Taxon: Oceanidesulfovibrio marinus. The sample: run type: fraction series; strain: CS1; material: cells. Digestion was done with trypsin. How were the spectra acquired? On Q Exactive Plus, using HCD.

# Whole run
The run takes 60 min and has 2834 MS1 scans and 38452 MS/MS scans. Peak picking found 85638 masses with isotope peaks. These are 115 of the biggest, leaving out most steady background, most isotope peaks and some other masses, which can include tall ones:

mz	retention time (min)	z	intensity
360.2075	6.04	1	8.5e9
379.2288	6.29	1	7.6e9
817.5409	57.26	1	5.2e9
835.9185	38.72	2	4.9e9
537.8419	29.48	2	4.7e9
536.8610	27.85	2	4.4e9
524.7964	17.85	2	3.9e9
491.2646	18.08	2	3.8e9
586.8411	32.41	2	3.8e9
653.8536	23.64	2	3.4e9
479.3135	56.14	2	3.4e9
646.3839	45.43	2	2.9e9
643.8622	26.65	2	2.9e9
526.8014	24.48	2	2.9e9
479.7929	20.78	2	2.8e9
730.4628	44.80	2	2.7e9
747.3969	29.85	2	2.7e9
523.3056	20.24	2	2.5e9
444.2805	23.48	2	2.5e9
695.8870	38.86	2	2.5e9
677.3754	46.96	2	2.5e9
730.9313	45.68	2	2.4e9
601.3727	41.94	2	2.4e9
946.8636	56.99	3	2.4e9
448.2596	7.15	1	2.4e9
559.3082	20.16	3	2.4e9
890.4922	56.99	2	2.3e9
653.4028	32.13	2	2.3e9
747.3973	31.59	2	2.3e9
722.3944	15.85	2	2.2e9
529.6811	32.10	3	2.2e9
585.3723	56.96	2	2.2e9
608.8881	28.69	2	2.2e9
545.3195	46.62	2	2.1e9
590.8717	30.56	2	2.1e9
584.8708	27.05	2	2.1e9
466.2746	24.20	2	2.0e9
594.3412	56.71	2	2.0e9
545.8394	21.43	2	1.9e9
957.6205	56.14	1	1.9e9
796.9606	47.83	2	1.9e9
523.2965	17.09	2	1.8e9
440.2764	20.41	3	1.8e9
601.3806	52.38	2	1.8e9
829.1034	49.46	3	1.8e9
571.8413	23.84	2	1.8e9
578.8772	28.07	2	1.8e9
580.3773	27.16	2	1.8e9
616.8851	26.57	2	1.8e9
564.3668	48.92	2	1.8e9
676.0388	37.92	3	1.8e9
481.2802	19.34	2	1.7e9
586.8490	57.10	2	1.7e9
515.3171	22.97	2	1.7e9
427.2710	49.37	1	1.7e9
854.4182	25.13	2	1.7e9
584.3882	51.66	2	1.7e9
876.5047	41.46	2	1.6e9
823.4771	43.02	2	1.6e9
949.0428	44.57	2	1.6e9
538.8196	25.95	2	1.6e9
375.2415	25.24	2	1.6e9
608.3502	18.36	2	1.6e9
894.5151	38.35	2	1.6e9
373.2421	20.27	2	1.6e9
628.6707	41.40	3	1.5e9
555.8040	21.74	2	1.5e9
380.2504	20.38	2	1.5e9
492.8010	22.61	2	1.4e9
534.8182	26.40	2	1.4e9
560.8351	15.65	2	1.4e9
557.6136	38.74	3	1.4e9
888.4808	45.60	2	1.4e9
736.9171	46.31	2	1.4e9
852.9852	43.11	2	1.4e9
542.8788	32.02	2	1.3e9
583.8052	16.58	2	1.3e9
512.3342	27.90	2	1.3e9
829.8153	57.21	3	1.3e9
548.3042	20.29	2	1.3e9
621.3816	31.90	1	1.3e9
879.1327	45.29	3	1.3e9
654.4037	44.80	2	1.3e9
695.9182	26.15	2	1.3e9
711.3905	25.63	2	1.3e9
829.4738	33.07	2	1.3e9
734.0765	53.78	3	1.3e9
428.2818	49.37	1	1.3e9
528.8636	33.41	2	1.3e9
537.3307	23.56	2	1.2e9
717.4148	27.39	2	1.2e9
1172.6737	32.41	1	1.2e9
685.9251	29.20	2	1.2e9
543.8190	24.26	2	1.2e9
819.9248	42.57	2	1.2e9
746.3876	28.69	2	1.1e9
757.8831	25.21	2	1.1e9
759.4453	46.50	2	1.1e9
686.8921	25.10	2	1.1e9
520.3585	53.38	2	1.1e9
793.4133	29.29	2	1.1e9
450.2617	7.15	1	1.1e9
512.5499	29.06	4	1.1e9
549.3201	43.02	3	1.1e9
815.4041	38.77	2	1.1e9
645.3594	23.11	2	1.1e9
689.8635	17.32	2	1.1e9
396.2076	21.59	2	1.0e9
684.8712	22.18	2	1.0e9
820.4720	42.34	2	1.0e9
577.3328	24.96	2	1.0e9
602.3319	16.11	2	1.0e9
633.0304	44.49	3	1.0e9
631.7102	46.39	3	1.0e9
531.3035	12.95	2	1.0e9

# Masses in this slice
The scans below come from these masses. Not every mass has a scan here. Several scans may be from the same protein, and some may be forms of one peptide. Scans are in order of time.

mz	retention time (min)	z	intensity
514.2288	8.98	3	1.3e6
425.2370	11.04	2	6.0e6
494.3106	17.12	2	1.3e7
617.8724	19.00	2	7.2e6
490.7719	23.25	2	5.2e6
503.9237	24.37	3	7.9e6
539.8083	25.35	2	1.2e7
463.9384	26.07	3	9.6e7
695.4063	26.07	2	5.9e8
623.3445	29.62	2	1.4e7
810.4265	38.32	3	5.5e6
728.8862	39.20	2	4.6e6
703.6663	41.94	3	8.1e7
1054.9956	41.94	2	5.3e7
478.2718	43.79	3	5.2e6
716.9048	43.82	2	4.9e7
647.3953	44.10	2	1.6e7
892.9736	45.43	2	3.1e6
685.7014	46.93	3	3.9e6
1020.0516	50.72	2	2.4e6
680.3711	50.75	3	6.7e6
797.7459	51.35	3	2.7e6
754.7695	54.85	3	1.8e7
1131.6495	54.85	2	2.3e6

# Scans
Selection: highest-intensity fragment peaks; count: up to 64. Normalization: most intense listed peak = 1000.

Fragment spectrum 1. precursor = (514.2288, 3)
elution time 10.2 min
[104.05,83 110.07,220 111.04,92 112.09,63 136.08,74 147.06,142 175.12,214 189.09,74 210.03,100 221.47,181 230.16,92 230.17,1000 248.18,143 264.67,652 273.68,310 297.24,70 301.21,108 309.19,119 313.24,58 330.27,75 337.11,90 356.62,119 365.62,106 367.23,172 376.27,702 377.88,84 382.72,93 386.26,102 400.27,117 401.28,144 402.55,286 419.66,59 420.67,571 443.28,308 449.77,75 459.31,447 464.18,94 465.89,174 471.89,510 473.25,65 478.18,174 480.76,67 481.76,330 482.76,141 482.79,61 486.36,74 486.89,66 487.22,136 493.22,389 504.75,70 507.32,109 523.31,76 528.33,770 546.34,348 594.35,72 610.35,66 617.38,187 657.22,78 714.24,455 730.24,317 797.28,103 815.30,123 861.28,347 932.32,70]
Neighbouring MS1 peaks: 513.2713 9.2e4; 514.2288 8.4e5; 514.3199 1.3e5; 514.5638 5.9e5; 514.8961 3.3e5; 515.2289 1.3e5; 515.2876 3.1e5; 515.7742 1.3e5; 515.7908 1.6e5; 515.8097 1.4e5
Sequence: no peptide assigned

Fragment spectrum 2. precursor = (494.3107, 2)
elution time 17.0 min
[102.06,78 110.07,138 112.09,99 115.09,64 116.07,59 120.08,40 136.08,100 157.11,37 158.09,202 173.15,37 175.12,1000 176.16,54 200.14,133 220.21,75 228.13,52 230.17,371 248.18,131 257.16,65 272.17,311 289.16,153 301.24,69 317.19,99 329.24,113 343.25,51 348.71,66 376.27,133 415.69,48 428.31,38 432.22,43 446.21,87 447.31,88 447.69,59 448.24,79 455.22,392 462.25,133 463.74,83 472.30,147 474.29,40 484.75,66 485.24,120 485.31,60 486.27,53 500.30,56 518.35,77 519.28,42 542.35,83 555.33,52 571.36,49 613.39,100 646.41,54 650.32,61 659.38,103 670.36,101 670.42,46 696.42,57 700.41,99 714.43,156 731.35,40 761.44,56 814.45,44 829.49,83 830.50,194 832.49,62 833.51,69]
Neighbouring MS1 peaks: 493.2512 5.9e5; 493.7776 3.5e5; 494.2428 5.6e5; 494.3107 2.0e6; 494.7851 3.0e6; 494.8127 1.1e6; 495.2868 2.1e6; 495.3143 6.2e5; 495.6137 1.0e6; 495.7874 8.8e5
Sequence: [+229.1629]-VVNATVR
ID confidence: very strong, 99%
Source protein: Glycosyltransferase (E8L03_14715, A0ABX6NJA4)
Peak assignments:
  175.12 y1
  230.17 tag ion
  158.09 y1-17
  714.43 b5
  329.24 b1
  659.38 y6
  613.39 b4
  112.09 imm R-17
  542.35 b3
  301.24 a1
  257.16 y2-17
  485.31 precursor-18^2
  696.42 b5-18
  428.31 b2
  157.11 y1-18

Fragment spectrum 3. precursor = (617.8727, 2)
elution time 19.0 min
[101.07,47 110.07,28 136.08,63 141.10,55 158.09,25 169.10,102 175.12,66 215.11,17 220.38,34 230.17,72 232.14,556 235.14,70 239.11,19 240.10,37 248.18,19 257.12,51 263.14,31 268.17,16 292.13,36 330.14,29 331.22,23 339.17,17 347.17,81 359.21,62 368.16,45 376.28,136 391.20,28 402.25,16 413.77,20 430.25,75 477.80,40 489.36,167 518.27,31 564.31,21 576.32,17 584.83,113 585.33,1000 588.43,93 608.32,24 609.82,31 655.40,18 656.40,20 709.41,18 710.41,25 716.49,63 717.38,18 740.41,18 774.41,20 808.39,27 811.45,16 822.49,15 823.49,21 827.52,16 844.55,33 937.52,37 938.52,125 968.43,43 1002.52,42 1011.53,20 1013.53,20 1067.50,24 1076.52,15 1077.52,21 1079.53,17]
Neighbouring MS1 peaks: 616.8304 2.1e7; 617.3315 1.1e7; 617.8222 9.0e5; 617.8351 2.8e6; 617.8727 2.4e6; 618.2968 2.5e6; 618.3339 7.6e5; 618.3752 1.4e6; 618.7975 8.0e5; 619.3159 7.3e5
Sequence: VYQQQVLK[+229.1629]
ID confidence: very strong, 99%
Source protein: Serine hydroxymethyltransferase (glyA, A0ABX6NE86)
Peak assignments:
  489.36 y2
  376.28 y1
  588.43 y3
  230.17 tag ion
  235.14 a2
  136.08 imm Y
  716.49 y4
  101.07 imm Q
  844.55 y5
  263.14 b2
  391.20 b3
  827.52 y5-17

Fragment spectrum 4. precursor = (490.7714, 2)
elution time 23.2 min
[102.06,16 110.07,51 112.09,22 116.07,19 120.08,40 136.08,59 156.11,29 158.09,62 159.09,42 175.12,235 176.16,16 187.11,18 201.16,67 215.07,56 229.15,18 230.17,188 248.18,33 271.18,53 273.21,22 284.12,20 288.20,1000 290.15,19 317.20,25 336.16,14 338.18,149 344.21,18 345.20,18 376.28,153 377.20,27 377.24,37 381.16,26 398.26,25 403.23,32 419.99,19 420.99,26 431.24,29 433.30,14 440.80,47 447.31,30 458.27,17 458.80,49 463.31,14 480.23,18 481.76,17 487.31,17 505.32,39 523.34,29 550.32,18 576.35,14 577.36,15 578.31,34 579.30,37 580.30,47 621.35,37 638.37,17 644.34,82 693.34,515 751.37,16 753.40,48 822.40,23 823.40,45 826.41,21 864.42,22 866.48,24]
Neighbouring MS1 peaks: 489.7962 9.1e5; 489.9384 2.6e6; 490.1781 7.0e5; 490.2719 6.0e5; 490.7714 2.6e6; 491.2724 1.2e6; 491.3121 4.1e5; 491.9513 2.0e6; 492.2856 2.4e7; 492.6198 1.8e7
Sequence: [+229.1629]-SGGFDLR
ID confidence: strong, 95%
Source protein: Glycosyltransferase (E8L03_14715, A0ABX6NJA4)
Peak assignments:
  288.20 y2
  693.34 b5
  175.12 y1
  230.17 tag ion
  158.09 y1-17
  271.18 y2-17
  120.08 imm F
  578.31 b4
  403.23 y3
  431.24 b3
  317.20 b1
  112.09 imm R-17
  550.32 a4
  481.76 precursor-18^2

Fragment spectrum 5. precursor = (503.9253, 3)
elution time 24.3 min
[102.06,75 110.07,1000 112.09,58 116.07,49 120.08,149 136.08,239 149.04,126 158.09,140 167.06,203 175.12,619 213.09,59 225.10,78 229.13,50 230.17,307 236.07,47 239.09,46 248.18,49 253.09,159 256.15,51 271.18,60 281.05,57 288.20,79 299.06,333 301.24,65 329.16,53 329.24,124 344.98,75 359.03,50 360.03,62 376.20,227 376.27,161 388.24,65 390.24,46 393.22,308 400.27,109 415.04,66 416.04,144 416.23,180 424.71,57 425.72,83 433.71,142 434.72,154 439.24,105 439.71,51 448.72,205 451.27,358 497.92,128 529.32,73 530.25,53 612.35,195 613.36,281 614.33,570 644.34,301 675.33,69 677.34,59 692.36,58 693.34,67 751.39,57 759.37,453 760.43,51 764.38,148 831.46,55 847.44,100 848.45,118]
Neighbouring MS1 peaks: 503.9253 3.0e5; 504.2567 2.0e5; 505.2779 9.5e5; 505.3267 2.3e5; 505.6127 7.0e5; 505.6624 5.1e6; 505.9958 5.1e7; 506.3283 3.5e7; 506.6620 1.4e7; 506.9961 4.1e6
Sequence: [+229.1629]-GELDDHYYLR
ID confidence: very strong, 99%
Source protein: YbbR-like domain-containing protein (E8L03_06285, A0ABX6NE08)
Peak assignments:
  110.07 imm H
  175.12 y1
  614.33 y4
  759.37 b5
  451.27 y3
  230.17 tag ion
  644.34 b4
  136.08 imm Y
  376.20 y5^2
  448.72 b6^2
  416.23 b2
  253.09 int. DH
  433.71 y6^2
  158.09 y1-17
  497.92 precursor-18^3
  288.20 y2
  225.10 int. DH-28
  102.06 imm E
  529.32 b3
  388.24 a2
  271.18 y2-17
  112.09 imm R-17
  751.39 y5
  424.71 y6-18^2
  530.25 b7^2
  439.71 b6-18^2

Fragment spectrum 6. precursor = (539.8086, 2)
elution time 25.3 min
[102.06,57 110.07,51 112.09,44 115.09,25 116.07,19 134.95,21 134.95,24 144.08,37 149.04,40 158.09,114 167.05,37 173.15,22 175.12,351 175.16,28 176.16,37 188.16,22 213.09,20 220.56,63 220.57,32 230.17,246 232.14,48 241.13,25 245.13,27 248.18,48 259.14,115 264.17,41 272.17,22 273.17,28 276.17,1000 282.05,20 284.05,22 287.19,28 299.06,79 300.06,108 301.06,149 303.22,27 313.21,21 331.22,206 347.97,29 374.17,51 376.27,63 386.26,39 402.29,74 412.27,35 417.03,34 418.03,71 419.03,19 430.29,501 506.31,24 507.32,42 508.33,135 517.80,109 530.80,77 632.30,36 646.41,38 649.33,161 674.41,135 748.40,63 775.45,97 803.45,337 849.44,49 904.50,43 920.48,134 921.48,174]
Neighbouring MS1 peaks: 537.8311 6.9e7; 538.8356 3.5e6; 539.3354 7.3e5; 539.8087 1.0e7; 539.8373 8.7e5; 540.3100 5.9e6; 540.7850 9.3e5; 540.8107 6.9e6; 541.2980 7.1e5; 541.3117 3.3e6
Sequence: [+229.1629]-TVPFETR
ID confidence: strong, 95%
Source protein: Serine hydroxymethyltransferase (glyA, A0ABX6NE86)
Peak assignments:
  276.17 y2
  430.29 b2
  175.12 y1
  803.45 b5
  230.17 tag ion
  331.22 b1
  649.33 y5
  674.41 b4
  259.14 y2-17
  158.09 y1-17
  775.45 a5
  530.80 precursor-18^2
  402.29 a2
  748.40 y6
  102.06 imm E
  374.17 int. PFE
  112.09 imm R-17
  904.50 b6
  646.41 a4
  632.30 y5-17
  412.27 b2-18
  303.22 a1
  245.13 int. PF

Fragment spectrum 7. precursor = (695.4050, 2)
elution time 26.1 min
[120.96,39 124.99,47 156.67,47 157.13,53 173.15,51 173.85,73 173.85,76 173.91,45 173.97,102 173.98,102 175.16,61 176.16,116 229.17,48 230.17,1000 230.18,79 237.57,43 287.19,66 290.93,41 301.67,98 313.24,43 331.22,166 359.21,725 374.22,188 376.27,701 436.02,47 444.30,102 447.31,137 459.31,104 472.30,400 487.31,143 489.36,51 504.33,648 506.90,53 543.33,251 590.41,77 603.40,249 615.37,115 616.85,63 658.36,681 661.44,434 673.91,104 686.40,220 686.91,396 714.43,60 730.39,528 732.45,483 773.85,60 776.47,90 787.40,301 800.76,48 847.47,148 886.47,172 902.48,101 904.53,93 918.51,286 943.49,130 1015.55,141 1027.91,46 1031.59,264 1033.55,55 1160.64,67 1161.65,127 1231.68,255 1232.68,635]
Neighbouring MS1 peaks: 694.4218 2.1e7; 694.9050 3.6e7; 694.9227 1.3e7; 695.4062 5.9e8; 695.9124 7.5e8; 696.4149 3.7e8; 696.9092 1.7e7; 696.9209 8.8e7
Sequence: [+229.1629]-EIADEVGAK[+229.1629]
ID confidence: very strong, 99%
Source protein: Serine hydroxymethyltransferase (glyA, A0ABX6NE86)
Peak assignments:
  230.17 tag ion
  359.21 b1
  376.27 y1
  658.36 b4
  504.33 y3
  732.45 y5
  472.30 b2
  787.40 b5
  918.51 y7
  1031.59 y8
  543.33 b3
  603.40 y4
  686.40 precursor-18^2
  886.47 b6
  331.22 a1
  847.47 y6
  487.31 y3-17
  447.31 y2
  943.49 b7
  444.30 a2
  714.43 y5-18

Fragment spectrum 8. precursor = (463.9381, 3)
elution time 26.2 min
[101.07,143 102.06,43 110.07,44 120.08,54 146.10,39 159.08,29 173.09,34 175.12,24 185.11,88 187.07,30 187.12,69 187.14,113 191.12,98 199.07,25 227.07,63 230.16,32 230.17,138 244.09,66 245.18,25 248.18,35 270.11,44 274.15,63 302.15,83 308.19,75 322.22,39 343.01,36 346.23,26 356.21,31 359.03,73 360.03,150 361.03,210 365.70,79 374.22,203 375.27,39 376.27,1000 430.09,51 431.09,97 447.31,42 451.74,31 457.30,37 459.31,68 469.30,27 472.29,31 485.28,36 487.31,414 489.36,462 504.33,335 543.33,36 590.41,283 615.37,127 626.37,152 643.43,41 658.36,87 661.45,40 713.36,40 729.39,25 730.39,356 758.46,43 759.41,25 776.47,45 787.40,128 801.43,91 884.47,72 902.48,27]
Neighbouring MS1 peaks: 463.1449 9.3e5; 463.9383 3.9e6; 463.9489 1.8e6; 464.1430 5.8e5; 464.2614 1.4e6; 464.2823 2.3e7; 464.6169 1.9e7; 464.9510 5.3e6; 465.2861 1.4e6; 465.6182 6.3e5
Same neutral mass as scan 7, in a different charge state and at about the same time. Recurring here: scan 7's b2, b3, b4, b5, y1, y2 and y3.
Sequence: [+229.1629]-EIADEVGAK[+229.1629]
ID confidence: very strong, 99%
Source protein: Serine hydroxymethyltransferase (glyA, A0ABX6NE86)
Peak assignments:
  376.27 y1
  487.31 y3-17
  504.33 y3
  230.17 tag ion
  787.40 b5
  658.36 b4
  102.06 imm E
  447.31 y2
  543.33 b3
  472.29 b2
  759.41 a5

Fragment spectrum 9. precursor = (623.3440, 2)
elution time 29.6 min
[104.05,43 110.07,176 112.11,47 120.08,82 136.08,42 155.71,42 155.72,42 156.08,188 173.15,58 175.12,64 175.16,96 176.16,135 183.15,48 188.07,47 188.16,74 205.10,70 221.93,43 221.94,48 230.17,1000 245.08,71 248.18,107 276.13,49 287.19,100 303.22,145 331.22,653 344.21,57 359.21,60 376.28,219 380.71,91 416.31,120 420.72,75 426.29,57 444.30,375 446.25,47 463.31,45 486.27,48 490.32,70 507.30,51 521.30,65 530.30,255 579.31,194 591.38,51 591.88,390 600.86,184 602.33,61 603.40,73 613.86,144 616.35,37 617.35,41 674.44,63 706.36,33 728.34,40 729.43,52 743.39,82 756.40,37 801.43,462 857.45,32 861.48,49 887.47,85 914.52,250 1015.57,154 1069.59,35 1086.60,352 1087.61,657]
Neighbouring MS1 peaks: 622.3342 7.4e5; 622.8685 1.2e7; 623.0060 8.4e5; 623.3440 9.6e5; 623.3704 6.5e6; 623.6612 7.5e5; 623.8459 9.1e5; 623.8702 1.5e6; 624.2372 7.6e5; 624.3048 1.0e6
Sequence: none found

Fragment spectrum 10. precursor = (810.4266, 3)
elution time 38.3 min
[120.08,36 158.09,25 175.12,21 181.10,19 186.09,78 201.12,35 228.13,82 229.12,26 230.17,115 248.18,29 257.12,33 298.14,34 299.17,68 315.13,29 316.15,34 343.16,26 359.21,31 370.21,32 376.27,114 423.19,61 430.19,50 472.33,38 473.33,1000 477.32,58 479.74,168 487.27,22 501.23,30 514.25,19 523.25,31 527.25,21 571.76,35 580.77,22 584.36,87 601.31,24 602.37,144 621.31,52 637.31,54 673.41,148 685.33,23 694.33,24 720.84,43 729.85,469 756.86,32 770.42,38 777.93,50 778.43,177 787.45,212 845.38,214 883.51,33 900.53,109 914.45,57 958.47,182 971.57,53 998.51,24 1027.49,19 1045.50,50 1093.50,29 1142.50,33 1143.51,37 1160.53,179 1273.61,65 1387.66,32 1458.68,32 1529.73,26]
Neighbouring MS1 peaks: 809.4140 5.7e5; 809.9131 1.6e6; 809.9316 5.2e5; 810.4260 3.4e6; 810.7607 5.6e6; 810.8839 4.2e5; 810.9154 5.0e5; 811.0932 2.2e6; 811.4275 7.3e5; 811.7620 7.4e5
Sequence: [+229.1629]-EQNEDISDLNAALNAEPK[+229.1629]
ID confidence: very strong, 99%
Source protein: Sulfotransferase (E8L03_05210, A0ABX6NE81)
Peak assignments:
  473.33 y2
  845.38 b5
  787.45 y5
  958.47 b6
  1160.53 b8
  673.41 y4
  602.37 y3
  230.17 tag ion
  376.27 y1
  900.53 y6
  584.36 y3-18
  228.13 int. LN
  186.09 int. NA
  299.17 int. LNA
  1273.61 b9
  971.57 y7
  430.19 int. SDLN
  1045.50 b7
  770.42 y5-17
  1143.51 b8-17
  201.12 int. IS
  298.14 int. AEP
  316.15 int. DIS
  257.12 int. NAA
  883.51 y6-17
  370.21 int. LNAA
  1458.68 b11
  1387.66 b10
  359.21 b1
  315.13 int. NAE
  229.12 int. DI
  1529.73 b12
  343.16 int. DLN
  158.09 int. NA-28
  601.31 b3
  487.27 b2
  1027.49 b7-18

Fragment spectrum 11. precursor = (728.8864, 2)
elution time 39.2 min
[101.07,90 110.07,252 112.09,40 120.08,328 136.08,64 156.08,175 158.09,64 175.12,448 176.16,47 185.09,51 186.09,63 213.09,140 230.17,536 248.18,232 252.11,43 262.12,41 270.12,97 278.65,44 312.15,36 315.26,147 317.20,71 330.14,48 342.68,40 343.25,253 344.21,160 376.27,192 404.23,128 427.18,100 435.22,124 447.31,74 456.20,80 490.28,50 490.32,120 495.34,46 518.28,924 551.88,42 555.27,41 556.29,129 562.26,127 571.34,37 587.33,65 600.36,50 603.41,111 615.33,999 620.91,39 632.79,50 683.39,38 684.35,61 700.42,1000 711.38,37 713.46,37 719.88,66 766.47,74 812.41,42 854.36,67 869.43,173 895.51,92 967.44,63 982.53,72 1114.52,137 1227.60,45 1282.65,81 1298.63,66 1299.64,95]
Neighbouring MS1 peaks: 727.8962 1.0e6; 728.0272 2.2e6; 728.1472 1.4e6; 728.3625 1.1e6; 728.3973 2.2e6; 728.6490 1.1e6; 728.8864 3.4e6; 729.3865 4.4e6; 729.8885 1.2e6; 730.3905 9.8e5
Sequence: [+229.1629]-LFLYESQGDR
ID confidence: very strong, 99%
Source protein: MBL fold metallo-hydrolase (DQK91_14995, A0A6P1ZEC7)
Peak assignments:
  230.17 tag ion
  175.12 y1
  120.08 imm F
  343.25 b1
  315.26 a1
  1114.52 y9
  562.26 y5
  490.32 b2
  603.41 b3
  895.51 b5
  101.07 imm Q
  1282.65 b9
  766.47 b4
  854.36 y7
  719.88 precursor-18^2
  158.09 y1-17
  136.08 imm Y
  967.44 y8
  330.14 y3-17
  112.09 imm R-17

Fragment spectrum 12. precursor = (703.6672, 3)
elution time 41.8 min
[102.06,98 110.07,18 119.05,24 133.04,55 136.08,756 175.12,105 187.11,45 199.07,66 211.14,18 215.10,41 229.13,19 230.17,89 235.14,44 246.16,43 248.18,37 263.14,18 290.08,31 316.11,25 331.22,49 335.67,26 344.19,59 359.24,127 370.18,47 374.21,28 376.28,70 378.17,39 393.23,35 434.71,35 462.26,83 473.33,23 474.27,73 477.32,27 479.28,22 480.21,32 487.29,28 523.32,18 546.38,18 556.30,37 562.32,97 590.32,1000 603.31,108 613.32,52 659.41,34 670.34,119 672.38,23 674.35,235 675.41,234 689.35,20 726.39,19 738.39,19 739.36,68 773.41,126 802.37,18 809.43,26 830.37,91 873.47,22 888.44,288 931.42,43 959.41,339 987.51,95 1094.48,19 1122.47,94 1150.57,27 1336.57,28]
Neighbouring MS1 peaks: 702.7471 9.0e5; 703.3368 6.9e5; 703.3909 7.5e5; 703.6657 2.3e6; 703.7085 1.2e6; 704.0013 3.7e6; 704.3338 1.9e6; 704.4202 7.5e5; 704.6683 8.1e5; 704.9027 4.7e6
Sequence: [+229.1629]-YYGGC[+57.0215]EYVDVAEDIAR
ID confidence: very strong, 99%
Source protein: Serine hydroxymethyltransferase (glyA, A0ABX6NE86)
Peak assignments:
  136.08 imm Y
  959.41 b6
  888.44 y8
  674.35 y6
  359.24 y3
  773.41 y7
  670.34 b4
  603.31 y5
  175.12 y1
  102.06 imm E
  987.51 y9
  1122.47 b7
  830.37 b5
  230.17 tag ion
  474.27 y4
  133.04 imm C(cam)
  613.32 b3
  187.11 int. VD-28
  235.14 int. YV-28
  246.16 y2
  931.42 a6
  215.10 int. VD
  378.17 int. YVD
  556.30 b2
  393.23 b1
  290.08 int. C[+57.0215]E
  1336.57 b9
  1150.57 y10
  316.11 int. AED
  229.13 y2-17
  1094.48 a7
  263.14 int. YV

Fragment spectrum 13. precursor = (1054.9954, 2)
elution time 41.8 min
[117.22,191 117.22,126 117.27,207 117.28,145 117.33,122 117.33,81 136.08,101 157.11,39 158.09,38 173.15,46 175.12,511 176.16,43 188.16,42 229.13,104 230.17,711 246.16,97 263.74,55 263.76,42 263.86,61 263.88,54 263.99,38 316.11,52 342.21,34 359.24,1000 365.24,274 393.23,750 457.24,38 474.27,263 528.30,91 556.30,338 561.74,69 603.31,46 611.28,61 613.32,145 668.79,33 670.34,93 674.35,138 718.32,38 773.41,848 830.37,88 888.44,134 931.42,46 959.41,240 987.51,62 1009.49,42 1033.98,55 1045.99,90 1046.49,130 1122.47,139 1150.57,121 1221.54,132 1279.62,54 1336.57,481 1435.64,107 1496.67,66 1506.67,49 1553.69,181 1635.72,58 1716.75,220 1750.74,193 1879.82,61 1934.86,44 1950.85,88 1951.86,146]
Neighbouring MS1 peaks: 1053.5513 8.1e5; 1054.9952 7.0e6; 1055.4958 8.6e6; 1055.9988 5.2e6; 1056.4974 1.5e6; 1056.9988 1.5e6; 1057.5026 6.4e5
Same neutral mass as scan 12, at another charge and at about the same time. Shared peaks include that scan's y3, y4, y5, y6, y7, y8, y9 and y10.
Sequence: [+229.1629]-YYGGC[+57.0215]EYVDVAEDIAR
ID confidence: very strong, 99%
Source protein: Serine hydroxymethyltransferase (glyA, A0ABX6NE86)
Peak assignments:
  359.24 y3
  773.41 y7
  393.23 b1
  230.17 tag ion
  175.12 y1
  1336.57 b9
  556.30 b2
  365.24 a1
  474.27 y4
  959.41 b6
  1716.75 y15
  1750.74 b13
  1553.69 y14
  613.32 b3
  1122.47 b7
  674.35 y6
  888.44 y8
  1221.54 b8
  1046.49 precursor-18^2+i
  1150.57 y10
  1435.64 b10
  229.13 y2-17
  136.08 imm Y
  246.16 y2
  670.34 b4
  528.30 a2
  1045.99 precursor-18^2
  830.37 b5
  1496.67 y13
  987.51 y9
  1635.72 b12
  1279.62 y11
  316.11 int. AED
  1506.67 b11
  931.42 a6
  603.31 y5
  1934.86 b15
  157.11 y1-18
  158.09 y1-17
  457.24 y4-17
  342.21 y3-17

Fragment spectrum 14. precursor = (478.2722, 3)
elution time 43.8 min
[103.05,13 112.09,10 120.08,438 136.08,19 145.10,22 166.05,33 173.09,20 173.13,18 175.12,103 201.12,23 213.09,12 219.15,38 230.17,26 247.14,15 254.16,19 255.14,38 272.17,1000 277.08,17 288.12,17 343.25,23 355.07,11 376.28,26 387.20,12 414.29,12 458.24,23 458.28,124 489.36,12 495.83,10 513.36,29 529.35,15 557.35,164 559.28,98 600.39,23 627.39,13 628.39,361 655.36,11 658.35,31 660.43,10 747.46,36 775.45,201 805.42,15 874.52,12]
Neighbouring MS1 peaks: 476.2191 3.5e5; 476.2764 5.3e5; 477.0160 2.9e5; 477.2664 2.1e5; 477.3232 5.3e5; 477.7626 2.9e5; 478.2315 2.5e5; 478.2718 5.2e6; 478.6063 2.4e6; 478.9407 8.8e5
Sequence: [+229.1629]-LDVAFVTADPR
ID confidence: very strong, 99%
Source protein: MBL fold metallo-hydrolase (DQK91_14995, A0A6P1ZEC7)
Peak assignments:
  272.17 y2
  120.08 imm F
  628.39 b4
  775.45 b5
  557.35 b3
  458.28 b2
  175.12 y1
  559.28 y5
  219.15 int. FV-28
  255.14 y2-17
  747.46 a5
  658.35 y6
  230.17 tag ion
  201.12 int. VT
  343.25 b1
  600.39 a4
  458.24 y4
  145.10 int. TA-28
  173.09 int. TA
  254.16 y2-18
  173.13 int. VT-28
  288.12 int. TAD
  805.42 y7
  247.14 int. FV
  529.35 a3
  387.20 y3
  213.09 int. DP
  874.52 b6
  112.09 imm R-17

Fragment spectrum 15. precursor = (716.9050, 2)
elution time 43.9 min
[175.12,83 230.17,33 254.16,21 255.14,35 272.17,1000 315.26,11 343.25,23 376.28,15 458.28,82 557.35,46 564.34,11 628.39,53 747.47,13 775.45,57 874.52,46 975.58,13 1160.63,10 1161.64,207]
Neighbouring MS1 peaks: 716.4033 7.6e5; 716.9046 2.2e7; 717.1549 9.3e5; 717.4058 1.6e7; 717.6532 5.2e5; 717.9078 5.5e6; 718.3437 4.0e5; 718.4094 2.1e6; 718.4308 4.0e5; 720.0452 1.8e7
The same neutral mass as scan 14, in a different charge state and at about the same time. Shared peaks include scan 14's b1, b2, b3, b4, b5, b6, y1 and y2.
Sequence: [+229.1629]-LDVAFVTADPR
ID confidence: very strong, 99%
Source protein: MBL fold metallo-hydrolase (DQK91_14995, A0A6P1ZEC7)
Peak assignments:
  272.17 y2
  1161.64 b9
  175.12 y1
  458.28 b2
  775.45 b5
  628.39 b4
  874.52 b6
  557.35 b3
  255.14 y2-17
  230.17 tag ion
  343.25 b1
  254.16 y2-18
  975.58 b7
  315.26 a1

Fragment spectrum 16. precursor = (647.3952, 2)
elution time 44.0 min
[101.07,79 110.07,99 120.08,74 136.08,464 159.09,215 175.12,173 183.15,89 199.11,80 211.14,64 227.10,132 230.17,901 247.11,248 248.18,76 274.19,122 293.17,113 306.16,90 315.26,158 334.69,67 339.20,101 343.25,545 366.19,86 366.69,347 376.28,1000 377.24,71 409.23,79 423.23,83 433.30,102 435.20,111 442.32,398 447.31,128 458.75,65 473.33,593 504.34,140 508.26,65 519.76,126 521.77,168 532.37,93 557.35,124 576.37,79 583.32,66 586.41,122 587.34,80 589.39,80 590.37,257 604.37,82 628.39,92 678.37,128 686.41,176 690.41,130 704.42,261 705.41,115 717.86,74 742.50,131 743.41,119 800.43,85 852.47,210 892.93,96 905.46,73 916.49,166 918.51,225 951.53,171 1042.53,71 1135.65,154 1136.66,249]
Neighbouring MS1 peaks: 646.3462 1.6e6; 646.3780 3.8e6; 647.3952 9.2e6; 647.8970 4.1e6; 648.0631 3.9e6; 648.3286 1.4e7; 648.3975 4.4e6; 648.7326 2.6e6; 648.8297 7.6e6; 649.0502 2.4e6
Sequence: [+229.1629]-LVFDVDK[+229.1629]
ID confidence: very strong, 99%
Source protein: YbbR-like domain-containing protein (E8L03_06285, A0ABX6NE08)
Peak assignments:
  376.28 y1
  230.17 tag ion
  343.25 b1
  442.32 b2
  704.42 b4
  590.37 y3
  918.51 b6
  852.47 y5
  686.41 b4-18
  951.53 y6
  315.26 a1
  589.39 b3
  120.08 imm F

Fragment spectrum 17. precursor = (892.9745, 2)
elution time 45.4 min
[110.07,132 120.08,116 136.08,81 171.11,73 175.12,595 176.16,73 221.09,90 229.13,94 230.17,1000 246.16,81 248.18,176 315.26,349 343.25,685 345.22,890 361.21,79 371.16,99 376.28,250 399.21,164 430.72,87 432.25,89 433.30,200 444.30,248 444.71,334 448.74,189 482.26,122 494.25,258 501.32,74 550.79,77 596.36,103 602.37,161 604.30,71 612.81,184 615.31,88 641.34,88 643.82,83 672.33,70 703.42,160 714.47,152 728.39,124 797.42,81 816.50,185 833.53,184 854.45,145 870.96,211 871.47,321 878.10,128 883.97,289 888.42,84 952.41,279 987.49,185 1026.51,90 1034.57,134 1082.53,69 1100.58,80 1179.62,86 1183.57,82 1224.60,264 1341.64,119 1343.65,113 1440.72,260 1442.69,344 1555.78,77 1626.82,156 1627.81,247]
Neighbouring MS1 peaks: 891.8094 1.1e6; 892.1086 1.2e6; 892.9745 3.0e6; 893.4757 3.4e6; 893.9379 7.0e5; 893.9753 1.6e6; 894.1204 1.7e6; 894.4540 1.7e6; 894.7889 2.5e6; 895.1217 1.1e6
Sequence: [+229.1629]-LTGTTIW[+31.9898]FSGDVAR
ID confidence: strong, 90%
Source protein: MBL fold metallo-hydrolase (DQK91_14995, A0A6P1ZEC7)
Peak assignments:
  230.17 tag ion
  345.22 y3
  343.25 b1
  175.12 y1
  315.26 a1
  1442.69 y13
  883.97 precursor-18^2
  952.41 y8-17
  1440.72 b11
  444.30 b2
  816.50 b6
  602.37 b4
  703.42 b5
  1034.57 b7
  1341.64 y12
  120.08 imm F
  229.13 y2-17
  1183.57 y10
  246.16 y2
  501.32 b3
  171.11 int. VA
  604.30 y6
  1082.53 y9

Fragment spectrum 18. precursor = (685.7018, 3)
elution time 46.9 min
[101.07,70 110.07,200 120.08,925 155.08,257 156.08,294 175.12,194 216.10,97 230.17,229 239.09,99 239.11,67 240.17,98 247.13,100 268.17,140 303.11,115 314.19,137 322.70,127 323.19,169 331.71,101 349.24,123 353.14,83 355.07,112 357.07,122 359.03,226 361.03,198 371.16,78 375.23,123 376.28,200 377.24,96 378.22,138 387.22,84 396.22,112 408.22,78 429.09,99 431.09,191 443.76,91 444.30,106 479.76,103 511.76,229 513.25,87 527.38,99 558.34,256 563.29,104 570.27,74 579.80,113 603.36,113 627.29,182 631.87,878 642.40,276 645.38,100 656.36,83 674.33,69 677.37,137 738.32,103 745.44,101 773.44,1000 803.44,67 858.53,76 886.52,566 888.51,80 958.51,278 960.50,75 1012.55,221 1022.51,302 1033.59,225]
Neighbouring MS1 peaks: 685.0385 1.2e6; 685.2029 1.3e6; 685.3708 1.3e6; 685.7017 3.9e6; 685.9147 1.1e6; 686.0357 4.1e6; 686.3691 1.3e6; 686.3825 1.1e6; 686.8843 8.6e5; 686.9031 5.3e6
Sequence: [+229.1629]-TLNSQIFPGIQGGPLM[+15.9949]H
ID confidence: very strong, 99%
Source protein: Serine hydroxymethyltransferase (glyA, A0ABX6NE86)
Peak assignments:
  773.44 b5
  120.08 imm F
  886.52 b6
  1022.51 y10
  156.08 y1
  958.51 y10-64
  155.08 int. PG
  558.34 b3
  230.17 tag ion
  511.76 y10^2
  1033.59 b7
  110.07 imm H
  627.29 y6
  268.17 int. PGI
  303.11 y2
  396.22 int. PGIQ
  444.30 b2
  563.29 y6-64
  479.76 y10-64^2
  738.32 y7-17
  745.44 a5
  645.38 b4
  216.10 int. SQ
  513.25 y4
  858.53 a6
  570.27 y5
  101.07 imm Q
  239.11 y2-64

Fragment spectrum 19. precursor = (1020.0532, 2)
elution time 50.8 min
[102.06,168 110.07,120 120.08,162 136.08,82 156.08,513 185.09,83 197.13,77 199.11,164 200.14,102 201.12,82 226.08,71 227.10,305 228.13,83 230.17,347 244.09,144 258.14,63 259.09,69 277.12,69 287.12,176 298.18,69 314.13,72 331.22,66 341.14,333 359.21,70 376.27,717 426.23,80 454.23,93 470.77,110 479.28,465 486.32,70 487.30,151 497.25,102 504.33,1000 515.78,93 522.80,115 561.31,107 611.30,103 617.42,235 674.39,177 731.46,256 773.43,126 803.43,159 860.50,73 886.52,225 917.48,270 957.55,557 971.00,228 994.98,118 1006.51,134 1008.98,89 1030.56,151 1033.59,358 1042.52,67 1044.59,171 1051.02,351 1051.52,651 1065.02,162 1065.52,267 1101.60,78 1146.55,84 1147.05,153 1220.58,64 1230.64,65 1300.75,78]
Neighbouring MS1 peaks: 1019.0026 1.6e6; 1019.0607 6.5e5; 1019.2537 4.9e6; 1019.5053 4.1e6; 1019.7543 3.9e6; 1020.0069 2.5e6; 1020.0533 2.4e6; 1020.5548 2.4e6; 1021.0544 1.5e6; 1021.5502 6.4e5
Against scan 18, the neutral mass is about 15.99 Da lighter. The peaks in common include that scan's b5, b6, b7 and y1. Moved by the same mass: scan 18's y2 to 287.12, y4 to 497.25, y6 to 611.30, y10 to 1006.51.
Sequence: [+229.1629]-TLNSQIFPGIQGGPLMH
ID confidence: very strong, 99%
Source protein: Serine hydroxymethyltransferase (glyA, A0ABX6NE86)
Peak assignments:
  156.08 y1
  1033.59 b7
  230.17 tag ion
  886.52 b6
  287.12 y2
  120.08 imm F
  1006.51 y10
  773.43 b5
  110.07 imm H
  611.30 y6
  497.25 y4
  1300.75 b10
  331.22 b1

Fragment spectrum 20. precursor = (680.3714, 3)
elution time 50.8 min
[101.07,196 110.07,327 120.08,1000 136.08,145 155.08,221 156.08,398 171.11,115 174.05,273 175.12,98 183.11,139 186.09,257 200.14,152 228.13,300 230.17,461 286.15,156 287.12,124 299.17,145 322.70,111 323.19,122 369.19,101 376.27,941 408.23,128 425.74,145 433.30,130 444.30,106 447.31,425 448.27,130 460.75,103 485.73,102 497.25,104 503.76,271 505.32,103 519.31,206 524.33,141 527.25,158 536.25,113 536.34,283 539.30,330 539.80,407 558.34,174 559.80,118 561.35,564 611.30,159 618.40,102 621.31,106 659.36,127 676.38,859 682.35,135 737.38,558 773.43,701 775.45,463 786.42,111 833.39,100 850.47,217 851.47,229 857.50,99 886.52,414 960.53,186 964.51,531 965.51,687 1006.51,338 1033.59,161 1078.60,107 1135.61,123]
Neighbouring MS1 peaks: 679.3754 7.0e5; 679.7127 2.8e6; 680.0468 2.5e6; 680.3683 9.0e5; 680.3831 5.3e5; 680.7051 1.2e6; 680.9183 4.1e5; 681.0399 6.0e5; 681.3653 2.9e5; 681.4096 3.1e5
Same neutral mass as scan 19, in a different charge state and at about the same time. Shared peaks include that scan's b5, b6, b7, y1, y2, y4, y6 and y10.
Sequence: [+229.1629]-TLNSQIFPGIQGGPLMH
ID confidence: very strong, 99%
Source protein: Serine hydroxymethyltransferase (glyA, A0ABX6NE86)
Peak assignments:
  120.08 imm F
  773.43 b5
  230.17 tag ion
  886.52 b6
  156.08 y1
  1006.51 y10
  110.07 imm H
  503.76 y10^2
  101.07 imm Q
  558.34 b3
  1033.59 b7
  611.30 y6
  299.17 int. GIQ
  287.12 y2
  444.30 b2
  497.25 y4

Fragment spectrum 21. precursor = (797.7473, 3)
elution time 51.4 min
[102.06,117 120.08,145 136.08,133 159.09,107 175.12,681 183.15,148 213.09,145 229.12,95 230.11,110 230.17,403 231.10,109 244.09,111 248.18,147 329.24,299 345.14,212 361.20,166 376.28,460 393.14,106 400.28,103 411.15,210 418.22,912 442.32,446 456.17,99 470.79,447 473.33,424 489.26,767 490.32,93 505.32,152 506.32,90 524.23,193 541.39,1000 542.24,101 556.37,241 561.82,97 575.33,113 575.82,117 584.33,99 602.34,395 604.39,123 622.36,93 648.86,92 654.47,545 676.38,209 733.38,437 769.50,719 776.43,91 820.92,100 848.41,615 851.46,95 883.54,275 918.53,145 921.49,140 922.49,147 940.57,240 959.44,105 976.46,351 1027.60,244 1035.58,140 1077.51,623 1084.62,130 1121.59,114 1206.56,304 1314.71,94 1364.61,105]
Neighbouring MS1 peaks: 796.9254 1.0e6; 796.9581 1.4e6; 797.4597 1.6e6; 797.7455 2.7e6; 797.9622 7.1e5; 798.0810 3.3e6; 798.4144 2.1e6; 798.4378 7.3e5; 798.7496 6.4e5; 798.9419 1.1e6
Sequence: [+229.1629]-VLVLDNGSGTETQDMLAGWR
ID confidence: very strong, 99%
Source protein: Glycosyltransferase (E8L03_14715, A0ABX6NJA4)
Peak assignments:
  541.39 b3
  418.22 y3
  489.26 y4
  769.50 b5
  175.12 y1
  1077.51 y9
  848.41 y7
  654.47 b4
  442.32 b2
  733.38 y6
  230.17 tag ion
  602.34 y5
  976.46 y8
  1206.56 y10
  329.24 b1
  883.54 b6
  1027.60 b8
  940.57 b7
  345.14 int. TQD
  361.20 y2
  213.09 int. TE-18
  1084.62 b9
  102.06 imm E
  244.09 int. QD
  230.11 int. TQ
  231.10 int. TE
  159.09 imm W
  959.44 y8-17
  229.12 int. LD
  1314.71 b11

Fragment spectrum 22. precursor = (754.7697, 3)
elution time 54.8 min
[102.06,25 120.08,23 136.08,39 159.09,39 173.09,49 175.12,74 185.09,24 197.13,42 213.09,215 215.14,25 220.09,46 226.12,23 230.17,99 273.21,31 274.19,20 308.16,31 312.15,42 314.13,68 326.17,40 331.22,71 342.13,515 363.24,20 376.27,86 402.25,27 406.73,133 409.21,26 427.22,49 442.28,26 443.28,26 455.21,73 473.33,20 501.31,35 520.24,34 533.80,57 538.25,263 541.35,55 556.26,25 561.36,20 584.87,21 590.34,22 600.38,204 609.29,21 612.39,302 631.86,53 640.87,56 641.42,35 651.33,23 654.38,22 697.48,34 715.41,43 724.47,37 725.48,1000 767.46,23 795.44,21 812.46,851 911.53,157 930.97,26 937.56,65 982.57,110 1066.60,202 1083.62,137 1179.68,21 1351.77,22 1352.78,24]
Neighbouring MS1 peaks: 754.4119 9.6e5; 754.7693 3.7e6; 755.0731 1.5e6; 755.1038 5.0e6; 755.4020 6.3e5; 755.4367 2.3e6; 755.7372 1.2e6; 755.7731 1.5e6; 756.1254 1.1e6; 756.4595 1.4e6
Sequence: [+229.1629]-TPLALPDEITAVPDVVQVR
ID confidence: very strong, 99%
Source protein: YbbR-like domain-containing protein (E8L03_06285, A0ABX6NE08)
Peak assignments:
  725.48 b5
  812.46 y7
  342.13 int. PDE
  612.39 b4
  213.09 int. PD
  600.38 y5
  1066.60 b8
  911.53 y8
  1083.62 y10
  406.73 y7^2
  982.57 y9
  230.17 tag ion
  175.12 y1
  455.21 int. LPDE
  331.22 b1
  937.56 b7
  533.80 y10-17^2
  541.35 b3
  173.09 int. TA
  715.41 y6
  197.13 int. VP
  312.15 int. VPD
  326.17 int. LPD
  501.31 y4
  697.48 a5
  402.25 y3
  556.26 int. PDEIT
  102.06 imm E
  215.14 int. IT
  1352.78 b11+i
  185.09 int. PD-28
  1351.77 b11
  590.34 y11-17^2
  795.44 y7-17
  1179.68 b9
  274.19 y2

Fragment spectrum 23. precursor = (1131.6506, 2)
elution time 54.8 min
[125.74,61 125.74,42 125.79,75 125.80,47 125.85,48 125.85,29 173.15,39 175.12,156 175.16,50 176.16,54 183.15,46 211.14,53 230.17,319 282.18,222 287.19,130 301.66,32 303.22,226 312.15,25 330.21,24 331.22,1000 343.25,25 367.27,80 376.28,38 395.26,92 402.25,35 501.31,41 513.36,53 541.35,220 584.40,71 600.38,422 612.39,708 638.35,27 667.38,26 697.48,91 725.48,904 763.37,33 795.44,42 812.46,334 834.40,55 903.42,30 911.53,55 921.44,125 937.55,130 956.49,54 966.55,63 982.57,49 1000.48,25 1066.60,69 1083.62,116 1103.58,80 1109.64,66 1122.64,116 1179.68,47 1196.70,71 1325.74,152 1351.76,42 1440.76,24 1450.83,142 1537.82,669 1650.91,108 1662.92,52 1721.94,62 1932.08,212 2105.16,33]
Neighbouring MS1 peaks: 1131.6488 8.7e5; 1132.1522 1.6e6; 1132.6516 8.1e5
The same neutral mass as scan 22, in a different charge state and at about the same time. Recurring here: scan 22's y1, y3, y4, y5, y7, y8, y9 and y10.
Sequence: [+229.1629]-TPLALPDEITAVPDVVQVR
ID confidence: very strong, 99%
Source protein: YbbR-like domain-containing protein (E8L03_06285, A0ABX6NE08)
Peak assignments:
  331.22 b1
  725.48 b5
  612.39 b4
  1537.82 y14
  600.38 y5
  812.46 y7
  230.17 tag ion
  303.22 a1
  282.18 int. PLA
  541.35 b3
  1932.08 y18
  175.12 y1
  1325.74 y12
  1450.83 b12
  937.55 b7
  1122.64 precursor-18^2
  1083.62 y10
  1650.91 y15
  395.26 int. PLAL
  697.48 a5
  584.40 a4
  1196.70 y11
  1066.60 b8
  966.55 y18^2
  1721.94 y16
  911.53 y8
  211.14 int. PL
  513.36 a3
  1662.92 b14
  982.57 y9
  1179.68 b9
  183.15 int. PL-28
  1351.76 b11
  795.44 y7-17
  501.31 y4
  402.25 y3
  638.35 int. PDVVQV
  312.15 int. VPD
  1440.76 y13

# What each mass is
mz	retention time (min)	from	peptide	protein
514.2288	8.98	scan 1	unknown	-
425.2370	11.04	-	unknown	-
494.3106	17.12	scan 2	[+229.1629]-VVNATVR	Glycosyltransferase (A0ABX6NJA4)
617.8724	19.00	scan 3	VYQQQVLK[+229.1629]	glyA
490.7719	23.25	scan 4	[+229.1629]-SGGFDLR	Glycosyltransferase (A0ABX6NJA4)
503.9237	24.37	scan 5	[+229.1629]-GELDDHYYLR	YbbR-like domain-containing protein (A0ABX6NE08)
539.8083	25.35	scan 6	[+229.1629]-TVPFETR	glyA
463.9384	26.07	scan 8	[+229.1629]-EIADEVGAK[+229.1629]	glyA
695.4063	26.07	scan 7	[+229.1629]-EIADEVGAK[+229.1629]	glyA
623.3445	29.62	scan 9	unknown	-
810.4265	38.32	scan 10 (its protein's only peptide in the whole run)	[+229.1629]-EQNEDISDLNAALNAEPK[+229.1629]	Sulfotransferase (A0ABX6NE81) (rests on one peptide)
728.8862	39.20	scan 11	[+229.1629]-LFLYESQGDR	MBL fold metallo-hydrolase (A0A6P1ZEC7)
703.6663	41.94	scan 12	[+229.1629]-YYGGC[+57.0215]EYVDVAEDIAR	glyA
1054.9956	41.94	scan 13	[+229.1629]-YYGGC[+57.0215]EYVDVAEDIAR	glyA
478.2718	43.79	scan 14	[+229.1629]-LDVAFVTADPR	MBL fold metallo-hydrolase (A0A6P1ZEC7)
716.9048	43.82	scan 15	[+229.1629]-LDVAFVTADPR	MBL fold metallo-hydrolase (A0A6P1ZEC7)
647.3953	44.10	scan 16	[+229.1629]-LVFDVDK[+229.1629]	YbbR-like domain-containing protein (A0ABX6NE08)
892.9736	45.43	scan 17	[+229.1629]-LTGTTIW[+31.9898]FSGDVAR	MBL fold metallo-hydrolase (A0A6P1ZEC7)
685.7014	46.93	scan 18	[+229.1629]-TLNSQIFPGIQGGPLM[+15.9949]H	glyA
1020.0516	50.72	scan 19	[+229.1629]-TLNSQIFPGIQGGPLMH	glyA
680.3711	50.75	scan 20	[+229.1629]-TLNSQIFPGIQGGPLMH	glyA
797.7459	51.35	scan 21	[+229.1629]-VLVLDNGSGTETQDMLAGWR	Glycosyltransferase (A0ABX6NJA4)
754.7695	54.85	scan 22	[+229.1629]-TPLALPDEITAVPDVVQVR	YbbR-like domain-containing protein (A0ABX6NE08)
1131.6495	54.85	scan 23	[+229.1629]-TPLALPDEITAVPDVVQVR	YbbR-like domain-containing protein (A0ABX6NE08)

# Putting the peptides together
- Scans 2, 4 and 21: 3 peptides of Glycosyltransferase (E8L03_14715, A0ABX6NJA4). These scans cover residues 271-290, 362-368 and 438-444 of its 541 residues.
- Scans 3, 6, 7, 8, 12, 13, 18, 19 and 20: 5 peptides of Serine hydroxymethyltransferase (glyA, A0ABX6NE86). These scans cover residues 60-75, 185-193, 245-261, 280-287 and 342-348 of its 412 residues.
- Scans 5, 16, 22 and 23: 3 peptides of YbbR-like domain-containing protein (E8L03_06285, A0ABX6NE08). These scans cover residues 133-142 and 186-211 of its 323 residues.
- Scans 11, 14, 15 and 17: 3 peptides of MBL fold metallo-hydrolase (DQK91_14995, A0A6P1ZEC7). These scans cover residues 131-144, 176-186 and 230-239 of its 244 residues.